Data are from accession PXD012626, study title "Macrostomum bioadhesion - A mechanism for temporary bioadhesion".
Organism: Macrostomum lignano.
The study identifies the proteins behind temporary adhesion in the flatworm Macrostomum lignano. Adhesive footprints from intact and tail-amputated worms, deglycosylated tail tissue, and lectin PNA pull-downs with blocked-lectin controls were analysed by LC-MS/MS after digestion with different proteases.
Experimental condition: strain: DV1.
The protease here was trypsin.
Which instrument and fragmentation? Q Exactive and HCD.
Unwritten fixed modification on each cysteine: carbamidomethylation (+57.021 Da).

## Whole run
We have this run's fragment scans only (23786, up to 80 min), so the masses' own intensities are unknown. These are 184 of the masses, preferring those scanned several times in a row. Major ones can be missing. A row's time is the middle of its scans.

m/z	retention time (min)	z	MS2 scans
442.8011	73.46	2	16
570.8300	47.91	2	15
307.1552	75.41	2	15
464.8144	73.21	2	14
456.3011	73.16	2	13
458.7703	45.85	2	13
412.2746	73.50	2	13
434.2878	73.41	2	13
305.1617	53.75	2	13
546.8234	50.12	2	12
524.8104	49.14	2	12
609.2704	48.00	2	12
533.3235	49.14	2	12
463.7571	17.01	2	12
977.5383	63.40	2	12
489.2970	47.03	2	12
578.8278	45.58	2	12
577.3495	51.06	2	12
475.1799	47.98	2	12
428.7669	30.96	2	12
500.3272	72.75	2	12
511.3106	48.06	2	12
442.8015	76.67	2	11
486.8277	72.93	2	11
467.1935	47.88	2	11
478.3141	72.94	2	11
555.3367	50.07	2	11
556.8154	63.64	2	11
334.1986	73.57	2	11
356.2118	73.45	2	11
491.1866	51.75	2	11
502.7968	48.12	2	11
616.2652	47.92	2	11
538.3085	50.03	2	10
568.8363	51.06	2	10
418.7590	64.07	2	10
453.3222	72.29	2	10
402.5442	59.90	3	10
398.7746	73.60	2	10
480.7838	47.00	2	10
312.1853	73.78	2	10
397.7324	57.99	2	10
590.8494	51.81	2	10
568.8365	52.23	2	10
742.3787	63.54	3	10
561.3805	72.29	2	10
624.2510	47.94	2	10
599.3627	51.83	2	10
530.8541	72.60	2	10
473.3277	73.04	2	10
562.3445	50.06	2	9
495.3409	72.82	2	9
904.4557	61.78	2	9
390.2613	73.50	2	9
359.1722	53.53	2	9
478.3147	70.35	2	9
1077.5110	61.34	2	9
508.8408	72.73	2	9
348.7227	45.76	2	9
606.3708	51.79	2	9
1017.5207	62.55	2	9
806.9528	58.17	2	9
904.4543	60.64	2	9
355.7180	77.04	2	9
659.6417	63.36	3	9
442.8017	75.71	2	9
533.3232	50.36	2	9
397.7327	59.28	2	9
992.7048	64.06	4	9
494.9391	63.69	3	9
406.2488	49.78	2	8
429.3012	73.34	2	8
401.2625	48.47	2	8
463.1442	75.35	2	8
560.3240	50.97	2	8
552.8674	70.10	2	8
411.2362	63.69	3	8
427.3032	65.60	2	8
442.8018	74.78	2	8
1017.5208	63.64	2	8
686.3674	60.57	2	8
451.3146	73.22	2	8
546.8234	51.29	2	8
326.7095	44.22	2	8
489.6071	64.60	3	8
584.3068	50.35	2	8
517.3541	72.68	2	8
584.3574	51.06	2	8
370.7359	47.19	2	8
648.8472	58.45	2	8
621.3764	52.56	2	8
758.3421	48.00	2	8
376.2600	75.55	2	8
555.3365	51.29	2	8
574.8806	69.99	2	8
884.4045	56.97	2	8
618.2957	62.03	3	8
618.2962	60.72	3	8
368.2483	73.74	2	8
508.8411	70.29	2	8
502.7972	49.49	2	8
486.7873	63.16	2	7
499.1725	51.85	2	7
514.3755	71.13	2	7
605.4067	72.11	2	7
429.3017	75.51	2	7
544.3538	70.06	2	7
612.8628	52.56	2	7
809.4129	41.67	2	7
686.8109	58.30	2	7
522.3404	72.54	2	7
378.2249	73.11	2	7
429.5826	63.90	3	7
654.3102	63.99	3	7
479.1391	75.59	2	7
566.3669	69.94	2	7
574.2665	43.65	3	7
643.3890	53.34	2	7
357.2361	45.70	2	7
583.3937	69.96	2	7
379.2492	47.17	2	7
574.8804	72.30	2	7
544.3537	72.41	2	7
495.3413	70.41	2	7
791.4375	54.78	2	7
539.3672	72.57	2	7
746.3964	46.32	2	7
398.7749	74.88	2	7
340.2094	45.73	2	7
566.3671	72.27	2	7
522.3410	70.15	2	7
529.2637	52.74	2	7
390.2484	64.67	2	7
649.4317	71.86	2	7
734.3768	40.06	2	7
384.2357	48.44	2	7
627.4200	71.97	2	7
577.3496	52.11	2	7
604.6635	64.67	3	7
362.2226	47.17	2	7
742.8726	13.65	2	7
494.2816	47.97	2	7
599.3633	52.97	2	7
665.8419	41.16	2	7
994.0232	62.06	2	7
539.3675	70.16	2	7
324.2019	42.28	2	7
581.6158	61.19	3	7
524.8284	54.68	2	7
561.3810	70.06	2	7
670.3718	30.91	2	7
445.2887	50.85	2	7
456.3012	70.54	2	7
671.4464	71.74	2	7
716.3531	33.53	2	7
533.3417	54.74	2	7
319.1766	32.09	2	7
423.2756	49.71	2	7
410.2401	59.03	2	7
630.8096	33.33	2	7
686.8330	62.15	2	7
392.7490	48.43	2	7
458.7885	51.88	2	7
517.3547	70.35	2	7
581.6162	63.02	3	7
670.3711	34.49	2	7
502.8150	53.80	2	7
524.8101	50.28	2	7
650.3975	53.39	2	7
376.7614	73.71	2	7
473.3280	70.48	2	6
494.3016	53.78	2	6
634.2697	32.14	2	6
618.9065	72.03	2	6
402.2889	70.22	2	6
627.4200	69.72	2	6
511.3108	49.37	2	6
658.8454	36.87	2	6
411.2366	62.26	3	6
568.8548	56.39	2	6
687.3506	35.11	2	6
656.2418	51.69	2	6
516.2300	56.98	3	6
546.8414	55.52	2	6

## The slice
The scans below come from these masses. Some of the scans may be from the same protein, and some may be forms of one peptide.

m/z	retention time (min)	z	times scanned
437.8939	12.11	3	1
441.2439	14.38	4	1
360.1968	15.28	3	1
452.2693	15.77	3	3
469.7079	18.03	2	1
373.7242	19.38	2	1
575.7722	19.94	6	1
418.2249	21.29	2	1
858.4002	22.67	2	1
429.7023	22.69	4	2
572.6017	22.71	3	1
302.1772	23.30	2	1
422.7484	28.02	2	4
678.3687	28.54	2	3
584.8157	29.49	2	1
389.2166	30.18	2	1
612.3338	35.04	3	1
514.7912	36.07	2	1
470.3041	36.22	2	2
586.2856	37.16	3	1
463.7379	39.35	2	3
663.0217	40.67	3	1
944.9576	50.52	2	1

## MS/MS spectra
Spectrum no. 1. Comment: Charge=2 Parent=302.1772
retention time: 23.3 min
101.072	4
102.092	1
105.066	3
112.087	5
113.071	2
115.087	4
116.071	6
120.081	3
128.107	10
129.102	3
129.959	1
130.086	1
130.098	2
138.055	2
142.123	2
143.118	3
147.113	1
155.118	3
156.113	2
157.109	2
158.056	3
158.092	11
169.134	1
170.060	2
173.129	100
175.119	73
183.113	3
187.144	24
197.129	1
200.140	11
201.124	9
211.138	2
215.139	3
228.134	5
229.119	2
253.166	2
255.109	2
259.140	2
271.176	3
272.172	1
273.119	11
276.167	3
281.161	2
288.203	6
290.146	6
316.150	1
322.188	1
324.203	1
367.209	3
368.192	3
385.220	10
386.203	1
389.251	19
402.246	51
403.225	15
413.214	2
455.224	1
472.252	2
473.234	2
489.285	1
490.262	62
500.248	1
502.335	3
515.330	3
Rank 1: none found

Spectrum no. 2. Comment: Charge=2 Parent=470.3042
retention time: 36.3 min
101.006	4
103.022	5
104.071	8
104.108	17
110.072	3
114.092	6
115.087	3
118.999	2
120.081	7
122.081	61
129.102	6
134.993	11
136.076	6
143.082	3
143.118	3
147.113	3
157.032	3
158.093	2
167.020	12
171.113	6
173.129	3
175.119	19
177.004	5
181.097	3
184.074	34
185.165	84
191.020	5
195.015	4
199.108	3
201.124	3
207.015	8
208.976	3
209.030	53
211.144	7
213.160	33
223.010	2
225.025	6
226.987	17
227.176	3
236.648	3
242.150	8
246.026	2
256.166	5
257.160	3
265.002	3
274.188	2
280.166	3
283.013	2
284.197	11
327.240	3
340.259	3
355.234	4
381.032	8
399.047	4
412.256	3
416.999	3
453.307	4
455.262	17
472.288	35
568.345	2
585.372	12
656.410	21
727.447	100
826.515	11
Rank 1: IVAALPTVR, high
Source protein: Phosphoglycerate kinase (BOX15_Mlig006091g1, A0A267EWT1)
Matched peaks:
y7	727.447
a2	185.165
y4	472.288
b2	213.160
y6	656.410
y1	175.119
y4-NH3	455.262
y5	585.372
b3	284.197
y8	826.515
internal-VAA	242.150
internal-LP	211.144
internal-VA	171.113
internal-AAL	256.166
b4	355.234
y4++	236.648
a4	327.240
internal-TV	201.124
internal-VA-CO	143.118
internal-AA-CO	115.087
internal-TV-CO	173.129
internal-PT-H2O	181.097
y2-NH3	257.160
internal-PT	199.108
internal-AA	143.082
y2	274.188
y1-NH3	158.093
y5-NH3	568.345

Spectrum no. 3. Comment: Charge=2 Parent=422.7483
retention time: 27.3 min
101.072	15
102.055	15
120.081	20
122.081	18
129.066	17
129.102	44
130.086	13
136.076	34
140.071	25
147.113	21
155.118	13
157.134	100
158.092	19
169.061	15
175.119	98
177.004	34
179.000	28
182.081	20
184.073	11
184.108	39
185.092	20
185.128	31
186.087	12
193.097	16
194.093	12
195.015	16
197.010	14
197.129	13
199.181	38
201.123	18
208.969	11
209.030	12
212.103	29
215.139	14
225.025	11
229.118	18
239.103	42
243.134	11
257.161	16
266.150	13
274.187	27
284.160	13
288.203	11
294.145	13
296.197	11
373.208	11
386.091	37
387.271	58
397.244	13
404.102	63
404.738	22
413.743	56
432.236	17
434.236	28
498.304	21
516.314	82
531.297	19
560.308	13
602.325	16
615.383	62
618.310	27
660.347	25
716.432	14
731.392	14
Rank 1: QTVELVR, high
Source protein: Pyruvate kinase (BOX15_Mlig019710g1, A0A267EYV5)
Matched peaks:
y1	175.119
y4	516.314
y5	615.383
y3	387.271
p-H2O++	413.743
b2-H2O	212.103
y2	274.187
y4-H2O	498.304
y1-NH3	158.092
y2-NH3	257.161
E immonium	102.055
a1	101.072
y6	716.432

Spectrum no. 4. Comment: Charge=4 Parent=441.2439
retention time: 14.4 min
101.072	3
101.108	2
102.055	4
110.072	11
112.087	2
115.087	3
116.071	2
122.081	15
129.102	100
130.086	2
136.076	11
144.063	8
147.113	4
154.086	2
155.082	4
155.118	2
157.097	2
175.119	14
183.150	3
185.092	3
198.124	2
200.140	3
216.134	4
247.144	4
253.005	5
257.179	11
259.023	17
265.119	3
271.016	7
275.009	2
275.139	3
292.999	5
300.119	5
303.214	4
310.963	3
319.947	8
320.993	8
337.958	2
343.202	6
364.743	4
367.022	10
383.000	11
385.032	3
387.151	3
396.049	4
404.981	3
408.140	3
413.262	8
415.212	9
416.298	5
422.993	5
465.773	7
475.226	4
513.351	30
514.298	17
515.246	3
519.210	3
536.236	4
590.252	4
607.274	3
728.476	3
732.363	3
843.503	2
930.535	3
Rank 1: KYEDAKPSDSKPIKR, high
Source protein: ANK_REP_REGION domain-containing protein (A0A1I8HIN3)
Matched peaks:
y4	513.351
y9++	514.298
y1	175.119
Y immonium	136.076
y4++	257.179
y8++	465.773
y9+++	343.202
internal-PSD	300.119
y3	416.298
y2	303.214
b5-NH3	590.252
E immonium	102.055
y6++	364.743
b4	536.236
y3-NH3++	200.140
y6	728.476
b4-NH3	519.210
internal-PSDS	387.151
y8	930.535
b2-NH3	275.139
internal-PSDSK	515.246
b5	607.274
internal-YED	408.140
y7	843.503
a1	101.108
R-NH3 immonium	112.087

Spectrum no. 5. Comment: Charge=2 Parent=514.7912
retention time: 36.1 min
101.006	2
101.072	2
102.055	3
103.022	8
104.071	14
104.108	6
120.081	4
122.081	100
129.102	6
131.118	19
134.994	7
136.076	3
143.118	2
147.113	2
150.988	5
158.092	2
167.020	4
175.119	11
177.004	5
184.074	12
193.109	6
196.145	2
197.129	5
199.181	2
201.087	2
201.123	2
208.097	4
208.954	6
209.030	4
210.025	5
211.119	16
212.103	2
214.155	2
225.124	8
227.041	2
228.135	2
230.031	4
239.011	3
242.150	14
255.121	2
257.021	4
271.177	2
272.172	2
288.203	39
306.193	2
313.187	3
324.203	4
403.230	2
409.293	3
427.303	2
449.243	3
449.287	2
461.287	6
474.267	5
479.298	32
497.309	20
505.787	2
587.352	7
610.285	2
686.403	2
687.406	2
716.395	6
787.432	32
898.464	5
Rank 1: LQAEIADLR, high
Source protein: Troponin T (BOX15_Mlig013920g2, A0A267DAM4)
Matched peaks:
y2	288.203
y7	787.432
b2	242.150
y1	175.119
b2-NH3	225.124
y5	587.352
y6	716.395
y4	474.267
y8-NH3	898.464
b3	313.187
y8-H2O++	449.243
E immonium	102.055
y2-NH3	271.177
a2	214.155
p-H2O++	505.787
y1-NH3	158.092
Q immonium	101.072
y3	403.230

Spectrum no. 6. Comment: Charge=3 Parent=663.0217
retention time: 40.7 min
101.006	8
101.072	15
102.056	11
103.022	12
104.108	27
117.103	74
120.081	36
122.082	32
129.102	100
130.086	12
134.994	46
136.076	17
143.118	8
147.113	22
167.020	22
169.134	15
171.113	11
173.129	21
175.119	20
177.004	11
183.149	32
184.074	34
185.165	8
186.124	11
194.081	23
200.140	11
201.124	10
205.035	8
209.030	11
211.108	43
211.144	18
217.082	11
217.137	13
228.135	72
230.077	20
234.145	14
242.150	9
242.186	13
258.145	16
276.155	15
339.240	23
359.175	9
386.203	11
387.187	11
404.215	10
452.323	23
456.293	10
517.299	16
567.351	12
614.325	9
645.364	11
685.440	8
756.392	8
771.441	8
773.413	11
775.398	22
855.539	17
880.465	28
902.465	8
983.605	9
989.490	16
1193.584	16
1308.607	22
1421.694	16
Rank 1: VQPLKIDGFSEQQLQEK, high
Source protein: Troponin T (BOX15_Mlig013920g2, A0A267DAM4)
Matched peaks:
y1-H2O	129.102
b2	228.135
b2-NH3	211.108
F immonium	120.081
y15++	880.465
internal-PLK	339.240
internal-PLKI	452.323
y11	1308.607
y1	147.113
y13++	775.398
y4	517.299
y8	989.490
y10	1193.584
y2-H2O	258.145
y12	1421.694
y2	276.155
Q immonium	101.072
internal-PLKID	567.351
y1-NH3	130.086
y3-NH3	387.187
y5	645.364
a2	200.140
y3-H2O	386.203
y6	773.413
E immonium	102.056
y3	404.215
y6-NH3	756.392
y7	902.465

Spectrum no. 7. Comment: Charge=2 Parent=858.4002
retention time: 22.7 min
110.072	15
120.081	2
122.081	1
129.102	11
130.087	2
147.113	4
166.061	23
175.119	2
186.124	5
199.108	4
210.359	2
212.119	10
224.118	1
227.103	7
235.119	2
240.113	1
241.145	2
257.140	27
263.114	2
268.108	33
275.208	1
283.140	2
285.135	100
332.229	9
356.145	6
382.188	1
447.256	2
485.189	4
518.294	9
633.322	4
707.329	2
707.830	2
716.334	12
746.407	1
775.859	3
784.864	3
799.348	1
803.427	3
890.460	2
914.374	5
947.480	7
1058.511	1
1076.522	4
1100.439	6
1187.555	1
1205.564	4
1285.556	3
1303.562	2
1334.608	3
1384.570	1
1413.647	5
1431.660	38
Rank 1: FHPEEEGSGLDADGKK, high
Source protein: Phosphoglycerate kinase (BOX15_Mlig006091g1, A0A267EWT1)
Matched peaks:
b2	285.135
y14	1431.660
a2	257.140
H immonium	110.072
y14++	716.334
y1-H2O	129.102
y5	518.294
y3	332.229
internal-PE	227.103
y10	947.480
internal-PEE	356.145
y14-H2O	1413.647
internal-GK	186.124
y12	1205.564
internal-PE-CO	199.108
internal-PEEE	485.189
y1	147.113
y11	1076.522
y6	633.322
y8	803.427
y15-H2O++	775.859
y15++	784.864
y13	1334.608
internal-HP	235.119
F immonium	120.081
y4	447.256
y9	890.460
y1-NH3	130.087
y14-H2O++ M+1	707.830
y14-H2O++	707.329
y12-H2O	1187.555
y2	275.208
b3	382.188
y7	746.407
y11-H2O	1058.511
b13	1384.570

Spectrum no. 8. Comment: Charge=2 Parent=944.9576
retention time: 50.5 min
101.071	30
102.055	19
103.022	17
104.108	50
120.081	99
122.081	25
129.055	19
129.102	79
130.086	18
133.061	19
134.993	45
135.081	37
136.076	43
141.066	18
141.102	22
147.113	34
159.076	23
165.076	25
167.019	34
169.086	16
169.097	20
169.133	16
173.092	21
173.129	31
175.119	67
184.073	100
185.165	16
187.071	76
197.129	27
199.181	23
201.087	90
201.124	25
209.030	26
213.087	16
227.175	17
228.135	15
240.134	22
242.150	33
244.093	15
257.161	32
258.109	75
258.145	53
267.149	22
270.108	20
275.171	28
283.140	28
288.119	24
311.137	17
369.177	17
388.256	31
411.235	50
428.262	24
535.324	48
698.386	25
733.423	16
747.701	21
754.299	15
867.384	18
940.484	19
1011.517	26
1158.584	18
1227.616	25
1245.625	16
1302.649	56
Rank 1: GEAESLGSFANQYFIQK, high
Source protein: Pyruvate kinase (BOX15_Mlig019710g1, A0A267EYV5)
Matched peaks:
F immonium	120.081
y1-H2O	129.102
b2	187.071
b3	258.109
y11	1302.649
y2-NH3	258.145
y4	535.324
Y immonium	136.076
y1	147.113
y2-H2O	257.161
y3	388.256
Q immonium	101.071
y2	275.171
y8	1011.517
y10-H2O	1227.616
y5	698.386
internal-AES	288.119
a2	159.076
internal-AES-H2O	270.108
y7	940.484
E immonium	102.055
y1-NH3	130.086
y9	1158.584
y10	1245.625

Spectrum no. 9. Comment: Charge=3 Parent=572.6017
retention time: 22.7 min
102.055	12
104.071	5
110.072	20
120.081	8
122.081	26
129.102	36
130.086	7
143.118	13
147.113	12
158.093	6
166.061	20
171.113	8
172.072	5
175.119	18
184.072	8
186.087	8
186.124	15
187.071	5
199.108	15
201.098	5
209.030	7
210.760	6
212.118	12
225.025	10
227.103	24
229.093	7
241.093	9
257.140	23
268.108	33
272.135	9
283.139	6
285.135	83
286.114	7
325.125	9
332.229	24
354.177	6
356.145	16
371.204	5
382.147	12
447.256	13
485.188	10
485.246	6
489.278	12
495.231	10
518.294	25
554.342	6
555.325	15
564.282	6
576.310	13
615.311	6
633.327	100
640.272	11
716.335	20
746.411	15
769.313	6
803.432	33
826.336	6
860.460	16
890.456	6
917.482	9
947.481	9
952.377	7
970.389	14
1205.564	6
The same neutral mass as scan 7, in a different charge state and at about the same time. Recurring here: scan 7's y4, y5, y7, y8, y9, y10, y12 and y14++.
Rank 1: FHPEEEGSGLDADGKK, high
Source protein: Phosphoglycerate kinase (BOX15_Mlig006091g1, A0A267EWT1)
Matched peaks:
b2	285.135
y1-H2O	129.102
y8	803.432
y5	518.294
y3	332.229
internal-PE	227.103
a2	257.140
H immonium	110.072
y14++	716.335
internal-PEE	356.145
y7	746.411
internal-GK	186.124
internal-PE-CO	199.108
b9	970.389
y4	447.256
internal-GL-CO	143.118
E immonium	102.055
y1	147.113
b5	640.272
internal-PEEE	485.188
y10	947.481
F immonium	120.081
internal-GL	171.113
y1-NH3	130.086
b9-H2O	952.377
y9	890.456
y12	1205.564
b7	826.336
b6	769.313
y6-H2O	615.311
internal-EG	187.071

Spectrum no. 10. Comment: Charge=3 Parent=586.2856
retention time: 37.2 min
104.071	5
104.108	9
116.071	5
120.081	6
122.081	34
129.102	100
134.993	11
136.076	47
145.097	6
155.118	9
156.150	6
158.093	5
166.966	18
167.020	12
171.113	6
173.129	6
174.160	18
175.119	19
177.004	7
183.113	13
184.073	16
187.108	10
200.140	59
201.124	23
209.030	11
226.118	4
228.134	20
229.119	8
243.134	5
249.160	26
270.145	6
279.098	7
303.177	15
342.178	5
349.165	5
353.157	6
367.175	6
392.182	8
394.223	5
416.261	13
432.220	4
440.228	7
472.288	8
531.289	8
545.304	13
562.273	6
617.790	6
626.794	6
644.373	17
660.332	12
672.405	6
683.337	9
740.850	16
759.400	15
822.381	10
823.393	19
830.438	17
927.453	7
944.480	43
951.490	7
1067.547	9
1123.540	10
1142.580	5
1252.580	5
Rank 1: IYDLEGDKYDLEQR, high
Source protein: Troponin T (BOX15_Mlig013920g2, A0A267DAM4)
Matched peaks:
Y immonium	136.076
a2	249.160
y1	175.119
y6	823.393
y12++	740.850
y2	303.177
y4	545.304
y5	660.332
y9	1123.540
y13++	822.381
y11++	683.337
b3	392.182
y7	951.490
y10-H2O++	617.790
y9++	562.273
y10++	626.794
y1-NH3	158.093
y10	1252.580
y3	432.220

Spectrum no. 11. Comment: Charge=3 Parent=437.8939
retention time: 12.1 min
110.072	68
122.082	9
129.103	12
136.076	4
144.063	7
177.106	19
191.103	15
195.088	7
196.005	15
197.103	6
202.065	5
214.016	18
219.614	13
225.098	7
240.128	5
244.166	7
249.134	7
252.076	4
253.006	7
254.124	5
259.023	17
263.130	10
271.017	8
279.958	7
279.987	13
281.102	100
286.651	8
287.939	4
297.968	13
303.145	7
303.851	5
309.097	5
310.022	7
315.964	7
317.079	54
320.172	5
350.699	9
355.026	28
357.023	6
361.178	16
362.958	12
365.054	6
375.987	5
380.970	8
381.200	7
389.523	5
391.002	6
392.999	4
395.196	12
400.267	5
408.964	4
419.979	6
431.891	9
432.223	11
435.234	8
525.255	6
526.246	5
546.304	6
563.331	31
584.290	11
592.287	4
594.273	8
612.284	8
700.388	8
Rank 1: RSHGSSHYRPK, high
Source protein: Serine/threonine protein phosphatase 2A regulatory subunit (A0A1I8IF23)
Matched peaks:
H immonium	110.072
y4	563.331
b3++	191.103
b4++	219.614
y1-H2O	129.103
p-NH3+++	432.223
a6	584.290
b5++	263.130
p-H2O+++	431.891
y5++	350.699
b6	612.284
y5	700.388
b6-H2O	594.273
y2	244.166
b3	381.200
b5	525.255
y4-NH3	546.304
y3	400.267
b5-H2O++	254.124
b9-NH3++	526.246
Y immonium	136.076

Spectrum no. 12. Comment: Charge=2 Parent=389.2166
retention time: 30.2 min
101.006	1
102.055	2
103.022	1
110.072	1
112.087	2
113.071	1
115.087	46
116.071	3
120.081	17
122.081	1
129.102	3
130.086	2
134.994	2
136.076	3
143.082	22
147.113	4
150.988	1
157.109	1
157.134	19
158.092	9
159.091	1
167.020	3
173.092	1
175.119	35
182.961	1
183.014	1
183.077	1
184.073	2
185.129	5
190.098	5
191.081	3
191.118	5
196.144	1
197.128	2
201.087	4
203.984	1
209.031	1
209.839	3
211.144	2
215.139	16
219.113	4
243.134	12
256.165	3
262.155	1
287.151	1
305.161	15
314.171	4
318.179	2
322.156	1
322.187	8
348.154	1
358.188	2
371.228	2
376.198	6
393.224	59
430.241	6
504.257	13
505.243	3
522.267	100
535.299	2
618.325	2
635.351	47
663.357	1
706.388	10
Rank 1: AAIEAFR, high
Source protein: Phosphoglycerate kinase (BOX15_Mlig006091g1, A0A267EWT1)
Matched peaks:
y4	522.267
y3	393.224
y5	635.351
a2	115.087
y1	175.119
b2	143.082
internal-AI-CO	157.134
F immonium	120.081
internal-IE-CO	215.139
y2-NH3	305.161
y4-H2O	504.257
internal-IE	243.134
y6	706.388
y1-NH3	158.092
y2	322.187
y3-NH3	376.198
internal-AF-CO	191.118
internal-AI	185.129
internal-AIE	314.171
internal-AF	219.113
internal-EA	201.087
y4-NH3	505.243
b3	256.165
R-NH3 immonium	112.087
E immonium	102.055
y5++	318.179
y5-NH3	618.325
internal-EA-CO	173.092
internal-EAF	348.154
y1-H2O	157.109
internal-EA-H2O	183.077

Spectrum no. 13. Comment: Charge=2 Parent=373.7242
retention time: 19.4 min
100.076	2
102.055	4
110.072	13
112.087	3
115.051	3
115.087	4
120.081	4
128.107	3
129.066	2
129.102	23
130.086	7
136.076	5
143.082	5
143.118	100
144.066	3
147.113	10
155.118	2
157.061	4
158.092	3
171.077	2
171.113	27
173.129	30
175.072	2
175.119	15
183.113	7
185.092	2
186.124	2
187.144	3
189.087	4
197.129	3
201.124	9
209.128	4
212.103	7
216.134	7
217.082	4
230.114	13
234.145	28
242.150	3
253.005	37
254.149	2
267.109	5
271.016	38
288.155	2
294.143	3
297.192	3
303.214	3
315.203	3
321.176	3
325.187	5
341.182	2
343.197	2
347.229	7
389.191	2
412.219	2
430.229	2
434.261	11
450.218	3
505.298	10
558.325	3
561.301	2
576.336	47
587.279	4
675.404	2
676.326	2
Rank 1: AVAASLSK, high
Source protein: Delta(3,5)-Delta(2,4)-dienoyl-CoA isomerase, mitochondrial (A0A1I8GEP4)
Matched peaks:
a2	143.118
y6	576.336
internal-SL-CO	173.129
y2	234.145
b2	171.113
y1-H2O	129.102
internal-AAS	230.114
y4	434.261
y1	147.113
y5	505.298
internal-SL	201.124
internal-SL-H2O	183.113
y1-NH3	130.086
y3	347.229
y2-H2O	216.134
internal-AAS-H2O	212.103
internal-AA	143.082
internal-AA-CO	115.087
y6-H2O	558.325
b3	242.150
internal-SLS	288.155
internal-AASL	343.197
y7	675.404

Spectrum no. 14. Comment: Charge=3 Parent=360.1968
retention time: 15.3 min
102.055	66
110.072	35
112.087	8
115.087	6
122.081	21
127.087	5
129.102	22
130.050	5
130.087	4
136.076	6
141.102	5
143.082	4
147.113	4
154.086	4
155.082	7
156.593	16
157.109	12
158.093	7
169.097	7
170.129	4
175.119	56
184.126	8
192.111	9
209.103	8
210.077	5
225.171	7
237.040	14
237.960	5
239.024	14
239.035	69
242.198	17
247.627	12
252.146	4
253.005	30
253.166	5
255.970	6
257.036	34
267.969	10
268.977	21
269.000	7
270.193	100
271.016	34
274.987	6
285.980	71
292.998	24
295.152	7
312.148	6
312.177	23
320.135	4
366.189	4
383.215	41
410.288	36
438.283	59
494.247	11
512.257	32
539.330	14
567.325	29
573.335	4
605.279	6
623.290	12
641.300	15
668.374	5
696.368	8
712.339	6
Rank 1: RLPAEEAHR, high
Source protein: Delta(3,5)-Delta(2,4)-dienoyl-CoA isomerase, mitochondrial (A0A1I8GEP4)
Matched peaks:
b2	270.193
E immonium	102.055
b4	438.283
y1	175.119
y3	383.215
a4	410.288
H immonium	110.072
y4	512.257
b5	567.325
y2	312.177
a2	242.198
y2++	156.593
y5	641.300
a5	539.330
y5-H2O	623.290
y1-H2O	157.109
y4-H2O++	247.627
y4-H2O	494.247
y3++	192.111
b6	696.368
b3++	184.126
R-NH3 immonium	112.087
internal-AH	209.103
y1-NH3	158.093
internal-PA	169.097
y2-NH3	295.152
y5-H2O++	312.148
y6	712.339
internal-PA-CO	141.102
b2-NH3++	127.087
a6	668.374
b2-NH3	253.166
y3-NH3	366.189

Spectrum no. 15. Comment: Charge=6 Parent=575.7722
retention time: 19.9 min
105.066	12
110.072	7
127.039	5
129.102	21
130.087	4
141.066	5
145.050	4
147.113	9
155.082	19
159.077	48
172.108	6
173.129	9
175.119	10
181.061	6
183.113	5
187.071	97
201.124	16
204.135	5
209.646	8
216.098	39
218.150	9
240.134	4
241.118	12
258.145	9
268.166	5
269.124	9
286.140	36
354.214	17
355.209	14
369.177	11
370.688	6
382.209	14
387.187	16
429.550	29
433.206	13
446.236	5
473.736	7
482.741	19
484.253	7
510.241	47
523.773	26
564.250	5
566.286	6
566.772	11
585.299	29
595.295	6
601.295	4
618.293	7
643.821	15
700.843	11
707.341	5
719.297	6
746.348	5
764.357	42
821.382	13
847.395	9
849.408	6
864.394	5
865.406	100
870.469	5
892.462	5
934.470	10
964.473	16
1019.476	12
Rank 1: none found

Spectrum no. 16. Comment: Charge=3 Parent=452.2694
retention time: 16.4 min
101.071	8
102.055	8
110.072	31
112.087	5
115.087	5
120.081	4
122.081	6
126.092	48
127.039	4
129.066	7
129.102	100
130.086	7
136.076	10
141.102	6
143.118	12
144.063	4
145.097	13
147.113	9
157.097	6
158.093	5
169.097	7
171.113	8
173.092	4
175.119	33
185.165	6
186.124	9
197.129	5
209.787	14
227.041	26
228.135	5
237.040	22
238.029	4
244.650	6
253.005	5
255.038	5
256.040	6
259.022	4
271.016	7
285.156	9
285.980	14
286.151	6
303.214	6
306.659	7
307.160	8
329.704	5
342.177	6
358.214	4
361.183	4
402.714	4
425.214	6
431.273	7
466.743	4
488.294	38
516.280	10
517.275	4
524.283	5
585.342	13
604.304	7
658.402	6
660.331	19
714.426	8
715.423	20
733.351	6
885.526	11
Rank 1: QIERIRLAAER, very low
Source protein: Aminopeptidase (A0A1I8H796), if the peptide is right
Matched peaks:
y1	175.119
y6	715.423
a1	101.071
E immonium	102.055
y2-H2O	286.151
R-NH3 immonium	112.087
y1-NH3	158.093
y6++	358.214

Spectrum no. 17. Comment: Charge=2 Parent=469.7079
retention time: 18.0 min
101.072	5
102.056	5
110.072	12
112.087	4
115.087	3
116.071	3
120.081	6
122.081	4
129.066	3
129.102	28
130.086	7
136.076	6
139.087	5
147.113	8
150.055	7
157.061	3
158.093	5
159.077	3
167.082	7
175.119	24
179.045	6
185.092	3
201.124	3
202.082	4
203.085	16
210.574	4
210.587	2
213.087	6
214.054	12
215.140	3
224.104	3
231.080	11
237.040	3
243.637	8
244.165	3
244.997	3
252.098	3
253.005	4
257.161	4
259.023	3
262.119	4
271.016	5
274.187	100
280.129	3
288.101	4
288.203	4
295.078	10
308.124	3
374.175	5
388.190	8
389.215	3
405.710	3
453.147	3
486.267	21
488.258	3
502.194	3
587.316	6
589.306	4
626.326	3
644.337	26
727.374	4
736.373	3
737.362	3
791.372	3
Rank 1: M(ox)M(ox)GTPDVR, high
Source protein: Large ribosomal subunit protein eL31 (BOX15_Mlig004813g1, A0A267GV10)
Matched peaks:
y2	274.187
y6	644.337
y1	175.119
y4	486.267
b2-CH4SO	231.080
b2	295.078
y4++	243.637
y5	587.316
internal-PD	213.087
y1-NH3	158.093
y7-CH4SO	727.374
R-NH3 immonium	112.087
y2-NH3	257.161
b3-CH4SO	288.101
y6-H2O	626.326
b4	453.147
y3	389.215
internal-PD-CO	185.092
y7	791.372
internal-GT	159.077

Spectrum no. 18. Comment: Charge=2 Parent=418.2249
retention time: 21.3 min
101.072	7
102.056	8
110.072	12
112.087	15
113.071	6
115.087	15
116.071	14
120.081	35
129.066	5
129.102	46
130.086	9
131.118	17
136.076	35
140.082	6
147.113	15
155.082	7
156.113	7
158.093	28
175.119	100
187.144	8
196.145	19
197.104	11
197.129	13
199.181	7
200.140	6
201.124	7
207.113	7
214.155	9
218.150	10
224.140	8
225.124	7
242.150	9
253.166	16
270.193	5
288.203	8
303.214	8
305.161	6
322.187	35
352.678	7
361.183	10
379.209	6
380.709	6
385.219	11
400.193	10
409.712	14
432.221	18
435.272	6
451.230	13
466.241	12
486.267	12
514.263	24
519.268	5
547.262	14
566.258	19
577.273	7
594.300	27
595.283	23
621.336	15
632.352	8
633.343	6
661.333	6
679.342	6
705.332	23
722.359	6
Rank 1: LQQSGFR, high
Source protein: UDP-glucose 4-epimerase (A0A1I8GDJ6)
Matched peaks:
y1	175.119
y2	322.187
F immonium	120.081
y1-NH3	158.093
y5	594.300
b5	514.263
y6-NH3	705.332
R-NH3 immonium	112.087
p-NH3++	409.712
a5	486.267
y4	466.241
a2	214.155
b2	242.150
b2-H2O	224.140
y5-NH3	577.273
b2-NH3	225.124
y6-H2O++	352.678
Q immonium	101.072
b6	661.333
y3	379.209
y6	722.359
y2-NH3	305.161

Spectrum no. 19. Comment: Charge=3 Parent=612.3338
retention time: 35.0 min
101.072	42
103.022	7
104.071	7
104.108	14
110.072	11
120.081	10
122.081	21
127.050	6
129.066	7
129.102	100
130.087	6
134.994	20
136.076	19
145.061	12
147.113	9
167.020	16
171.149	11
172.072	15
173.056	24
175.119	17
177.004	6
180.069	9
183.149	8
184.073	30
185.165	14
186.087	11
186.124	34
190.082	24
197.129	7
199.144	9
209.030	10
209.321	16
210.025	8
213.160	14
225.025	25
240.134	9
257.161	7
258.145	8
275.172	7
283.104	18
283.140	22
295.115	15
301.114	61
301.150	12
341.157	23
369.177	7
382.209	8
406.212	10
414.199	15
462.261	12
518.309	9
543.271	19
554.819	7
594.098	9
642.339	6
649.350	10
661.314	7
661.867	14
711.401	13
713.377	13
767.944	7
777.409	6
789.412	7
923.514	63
Rank 1: DGQLVVDGKPIAVHMQK, high
Source protein: glyceraldehyde-3-phosphate dehydrogenase (phosphorylating) (A0A1I8I4Y4)
Matched peaks:
y1-H2O	129.102
y8	923.514
b3	301.114
Q immonium	101.072
b2	173.056
y4	543.271
b3-H2O	283.104
b4	414.199
y12++	661.867
y13++	711.401
y6	713.377
a2	145.061
internal-DGK	301.150
y8++	462.261
H immonium	110.072
internal-PIAVHM	649.350
y3	406.212
y1	147.113
internal-PIAVH	518.309
y2-NH3	258.145
y14++	767.944
y10++	554.819
y2-H2O	257.161
y2	275.172
y5	642.339
y1-NH3	130.087

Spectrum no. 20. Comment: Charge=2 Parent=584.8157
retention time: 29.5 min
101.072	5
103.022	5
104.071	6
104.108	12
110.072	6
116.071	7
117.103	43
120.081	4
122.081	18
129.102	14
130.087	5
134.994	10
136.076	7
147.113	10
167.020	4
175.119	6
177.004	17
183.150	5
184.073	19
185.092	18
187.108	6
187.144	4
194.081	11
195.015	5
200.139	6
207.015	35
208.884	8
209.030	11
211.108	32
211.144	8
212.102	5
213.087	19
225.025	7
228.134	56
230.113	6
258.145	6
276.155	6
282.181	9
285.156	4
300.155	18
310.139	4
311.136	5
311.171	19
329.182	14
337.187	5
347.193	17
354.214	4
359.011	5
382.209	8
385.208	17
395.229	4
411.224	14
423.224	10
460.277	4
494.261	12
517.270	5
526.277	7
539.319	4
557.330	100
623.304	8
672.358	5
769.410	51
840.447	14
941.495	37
Rank 1: VQTAPDPLAEK, high
Source protein: Troponin T (BOX15_Mlig013920g2, A0A267DAM4)
Matched peaks:
y5	557.330
b2	228.134
y7	769.410
y9	941.495
b2-NH3	211.108
b3-H2O	311.171
internal-PD	213.087
internal-PD-CO	185.092
y3	347.193
y7++	385.208
b3	329.182
y1-H2O	129.102
internal-PLAE	411.224
y8	840.447
internal-PDPLA	494.261
y1	147.113
internal-PDPL	423.224
internal-PLA	282.181
b4-H2O	382.209
internal-PDPLAE	623.304
internal-PL	211.144
y10-H2O++	526.277
a2	200.139
y2-H2O	258.145
y2	276.155
internal-QT	230.113
y1-NH3	130.087
internal-PL-CO	183.150
Q immonium	101.072
y6	672.358
internal-QT-H2O	212.102
y5-H2O	539.319
internal-PDP	310.139
y4	460.277

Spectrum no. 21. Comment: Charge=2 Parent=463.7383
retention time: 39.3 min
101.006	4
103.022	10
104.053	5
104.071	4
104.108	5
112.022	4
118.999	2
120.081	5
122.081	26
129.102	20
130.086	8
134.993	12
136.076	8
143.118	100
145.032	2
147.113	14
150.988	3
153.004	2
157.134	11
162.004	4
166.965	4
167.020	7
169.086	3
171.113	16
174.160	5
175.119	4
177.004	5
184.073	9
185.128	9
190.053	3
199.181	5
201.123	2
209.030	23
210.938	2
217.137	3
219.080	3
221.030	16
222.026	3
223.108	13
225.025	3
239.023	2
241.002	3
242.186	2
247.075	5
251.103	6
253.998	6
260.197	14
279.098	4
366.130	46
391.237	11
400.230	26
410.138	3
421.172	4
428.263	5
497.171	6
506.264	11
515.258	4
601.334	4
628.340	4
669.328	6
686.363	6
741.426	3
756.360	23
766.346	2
Rank 1: GLSYDMLK, high
Source protein: Uncharacterized protein (BOX15_Mlig032223g1, A0A267FXT4)
Matched peaks:
a2	143.118
internal-SYD	366.130
y6	756.360
y1-H2O	129.102
b2	171.113
y1	147.113
y2	260.197
y3	391.237
y4	506.264
y1-NH3	130.086
Y immonium	136.076
internal-SYDM	497.171
y5	669.328
M immonium	104.053
internal-YDM	410.138
y2-H2O	242.186

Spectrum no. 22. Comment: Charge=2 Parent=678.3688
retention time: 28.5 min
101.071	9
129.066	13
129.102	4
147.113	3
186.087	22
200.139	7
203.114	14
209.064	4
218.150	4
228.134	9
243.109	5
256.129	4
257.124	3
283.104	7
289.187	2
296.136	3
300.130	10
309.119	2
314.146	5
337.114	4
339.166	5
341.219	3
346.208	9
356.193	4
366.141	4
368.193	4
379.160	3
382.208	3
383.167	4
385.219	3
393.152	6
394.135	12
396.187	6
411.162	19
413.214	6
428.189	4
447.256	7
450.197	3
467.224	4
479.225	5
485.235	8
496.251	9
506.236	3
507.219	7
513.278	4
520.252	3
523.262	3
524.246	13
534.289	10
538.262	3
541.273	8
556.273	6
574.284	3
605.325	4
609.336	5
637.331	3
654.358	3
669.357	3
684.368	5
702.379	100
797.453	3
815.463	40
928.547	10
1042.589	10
Rank 1: GAGQNIIPASTGAAK, high
Source protein: glyceraldehyde-3-phosphate dehydrogenase (phosphorylating) (A0A1I8I4Y4)
Matched peaks:
y8	702.379
y9	815.463
b3	186.087
b5-NH3	411.162
b2	129.066
b6-NH3	524.246
y6	534.289
internal-GQN	300.130
y11	1042.589
y10	928.547
a2	101.071
y4	346.208
internal-NI	228.134
b6	541.273
internal-PASTGA	485.235
y5	447.256
y2-H2O	200.139
internal-GQNI	413.214
y8-H2O	684.368
b4	314.146
internal-QN	243.109
b5	428.189
a6	513.278
y7	605.325
y2	218.150
y1-H2O	129.102
internal-PAS	256.129
internal-QNI	356.193
b7-NH3	637.331
b7	654.358
y1	147.113
b4-H2O	296.136
p-H2O++	669.357
b6-H2O	523.262
internal-AGQ	257.124
y9-H2O	797.453
internal-NII	341.219
y3	289.187

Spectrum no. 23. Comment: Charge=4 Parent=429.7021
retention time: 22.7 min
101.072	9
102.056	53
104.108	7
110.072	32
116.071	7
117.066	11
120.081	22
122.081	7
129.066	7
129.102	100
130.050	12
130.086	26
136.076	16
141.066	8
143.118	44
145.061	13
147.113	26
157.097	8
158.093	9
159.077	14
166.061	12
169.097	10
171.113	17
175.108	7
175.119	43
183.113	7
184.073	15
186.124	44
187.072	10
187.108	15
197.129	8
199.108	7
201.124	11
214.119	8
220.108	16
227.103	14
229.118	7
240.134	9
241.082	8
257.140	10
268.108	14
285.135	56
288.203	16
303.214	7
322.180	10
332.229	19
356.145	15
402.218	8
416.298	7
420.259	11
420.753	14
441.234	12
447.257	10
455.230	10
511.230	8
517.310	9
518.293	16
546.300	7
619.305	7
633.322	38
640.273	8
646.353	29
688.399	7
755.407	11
Same neutral mass as scan 9, at another charge and at about the same time. Recurring here: that scan's b2, b5, y1, y3, y4 and y5.
Rank 1: FHPEEEGSGLDADGKK, high
Source protein: Phosphoglycerate kinase (BOX15_Mlig006091g1, A0A267EWT1)
Matched peaks:
y1-H2O	129.102
b2	285.135
E immonium	102.056
y6	633.322
H immonium	110.072
y1-NH3	130.086
y1	147.113
F immonium	120.081
y3	332.229
y5	518.293
internal-PEE	356.145
a2	257.140
y4	447.257
y8++	402.218
b5	640.273
b4	511.230

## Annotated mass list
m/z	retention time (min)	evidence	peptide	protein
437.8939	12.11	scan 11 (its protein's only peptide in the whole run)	RSHGSSHYRPK	Serine/threonine protein phosphatase 2A regulatory subunit (A0A1I8IF23) (rests on one peptide)
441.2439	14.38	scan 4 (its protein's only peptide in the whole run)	KYEDAKPSDSKPIKR	ANK_REP_REGION domain-containing protein (A0A1I8HIN3) (rests on one peptide)
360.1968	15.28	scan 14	RLPAEEAHR	Delta(3,5)-Delta(2,4)-dienoyl-CoA isomerase, mitochondrial (A0A1I8GEP4)
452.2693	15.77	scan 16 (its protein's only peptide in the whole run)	QIERIRLAAER (only a guess)	Aminopeptidase (A0A1I8H796), if the peptide is right (rests on one peptide)
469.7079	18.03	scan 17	M(ox)M(ox)GTPDVR	Large ribosomal subunit protein eL31 (A0A267GV10)
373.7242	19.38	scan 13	AVAASLSK	Delta(3,5)-Delta(2,4)-dienoyl-CoA isomerase, mitochondrial (A0A1I8GEP4)
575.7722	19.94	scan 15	unknown	-
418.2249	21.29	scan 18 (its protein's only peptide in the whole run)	LQQSGFR	UDP-glucose 4-epimerase (A0A1I8GDJ6) (rests on one peptide)
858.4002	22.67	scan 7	FHPEEEGSGLDADGKK	Phosphoglycerate kinase (A0A267EWT1)
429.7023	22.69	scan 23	FHPEEEGSGLDADGKK	Phosphoglycerate kinase (A0A267EWT1)
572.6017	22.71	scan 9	FHPEEEGSGLDADGKK	Phosphoglycerate kinase (A0A267EWT1)
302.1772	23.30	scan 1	unknown	-
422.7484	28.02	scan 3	QTVELVR	Pyruvate kinase (A0A267EYV5)
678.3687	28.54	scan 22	GAGQNIIPASTGAAK	glyceraldehyde-3-phosphate dehydrogenase (phosphorylating) (A0A1I8I4Y4)
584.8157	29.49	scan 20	VQTAPDPLAEK	Troponin T (A0A267DAM4)
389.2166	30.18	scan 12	AAIEAFR	Phosphoglycerate kinase (A0A267EWT1)
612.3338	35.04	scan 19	DGQLVVDGKPIAVHMQK	glyceraldehyde-3-phosphate dehydrogenase (phosphorylating) (A0A1I8I4Y4)
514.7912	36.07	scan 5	LQAEIADLR	Troponin T (A0A267DAM4)
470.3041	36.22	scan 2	IVAALPTVR	Phosphoglycerate kinase (A0A267EWT1)
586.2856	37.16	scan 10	IYDLEGDKYDLEQR	Troponin T (A0A267DAM4)
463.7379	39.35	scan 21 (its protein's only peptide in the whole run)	GLSYDMLK	Uncharacterized protein (A0A267FXT4) (rests on one peptide)
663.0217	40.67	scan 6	VQPLKIDGFSEQQLQEK	Troponin T (A0A267DAM4)
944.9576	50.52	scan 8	GEAESLGSFANQYFIQK	Pyruvate kinase (A0A267EYV5)

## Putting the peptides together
- Scans 2, 7, 9, 12 and 23: 3 peptides of Phosphoglycerate kinase (BOX15_Mlig006091g1, A0A267EWT1). These scans cover residues 39-47, 122-137 and 143-149 of its 417 residues.
- Scans 3 and 8: 2 peptides of Pyruvate kinase (BOX15_Mlig019710g1, A0A267EYV5). These scans cover residues 11-27 and 98-104 of its 564 residues.
- Scans 5, 6, 10 and 20: 4 peptides of Troponin T (BOX15_Mlig013920g2, A0A267DAM4). These scans cover residues 80-88, 196-212, 220-233 and 263-273 of its 357 residues.
- Scans 13 and 14: 2 peptides of Delta(3,5)-Delta(2,4)-dienoyl-CoA isomerase, mitochondrial (A0A1I8GEP4). These scans cover residues 219-227 and 298-305 of its 313 residues.
- Scans 19 and 22: 2 peptides of glyceraldehyde-3-phosphate dehydrogenase (phosphorylating) (A0A1I8I4Y4). These scans cover residues 290-306 and 428-442 of its 563 residues.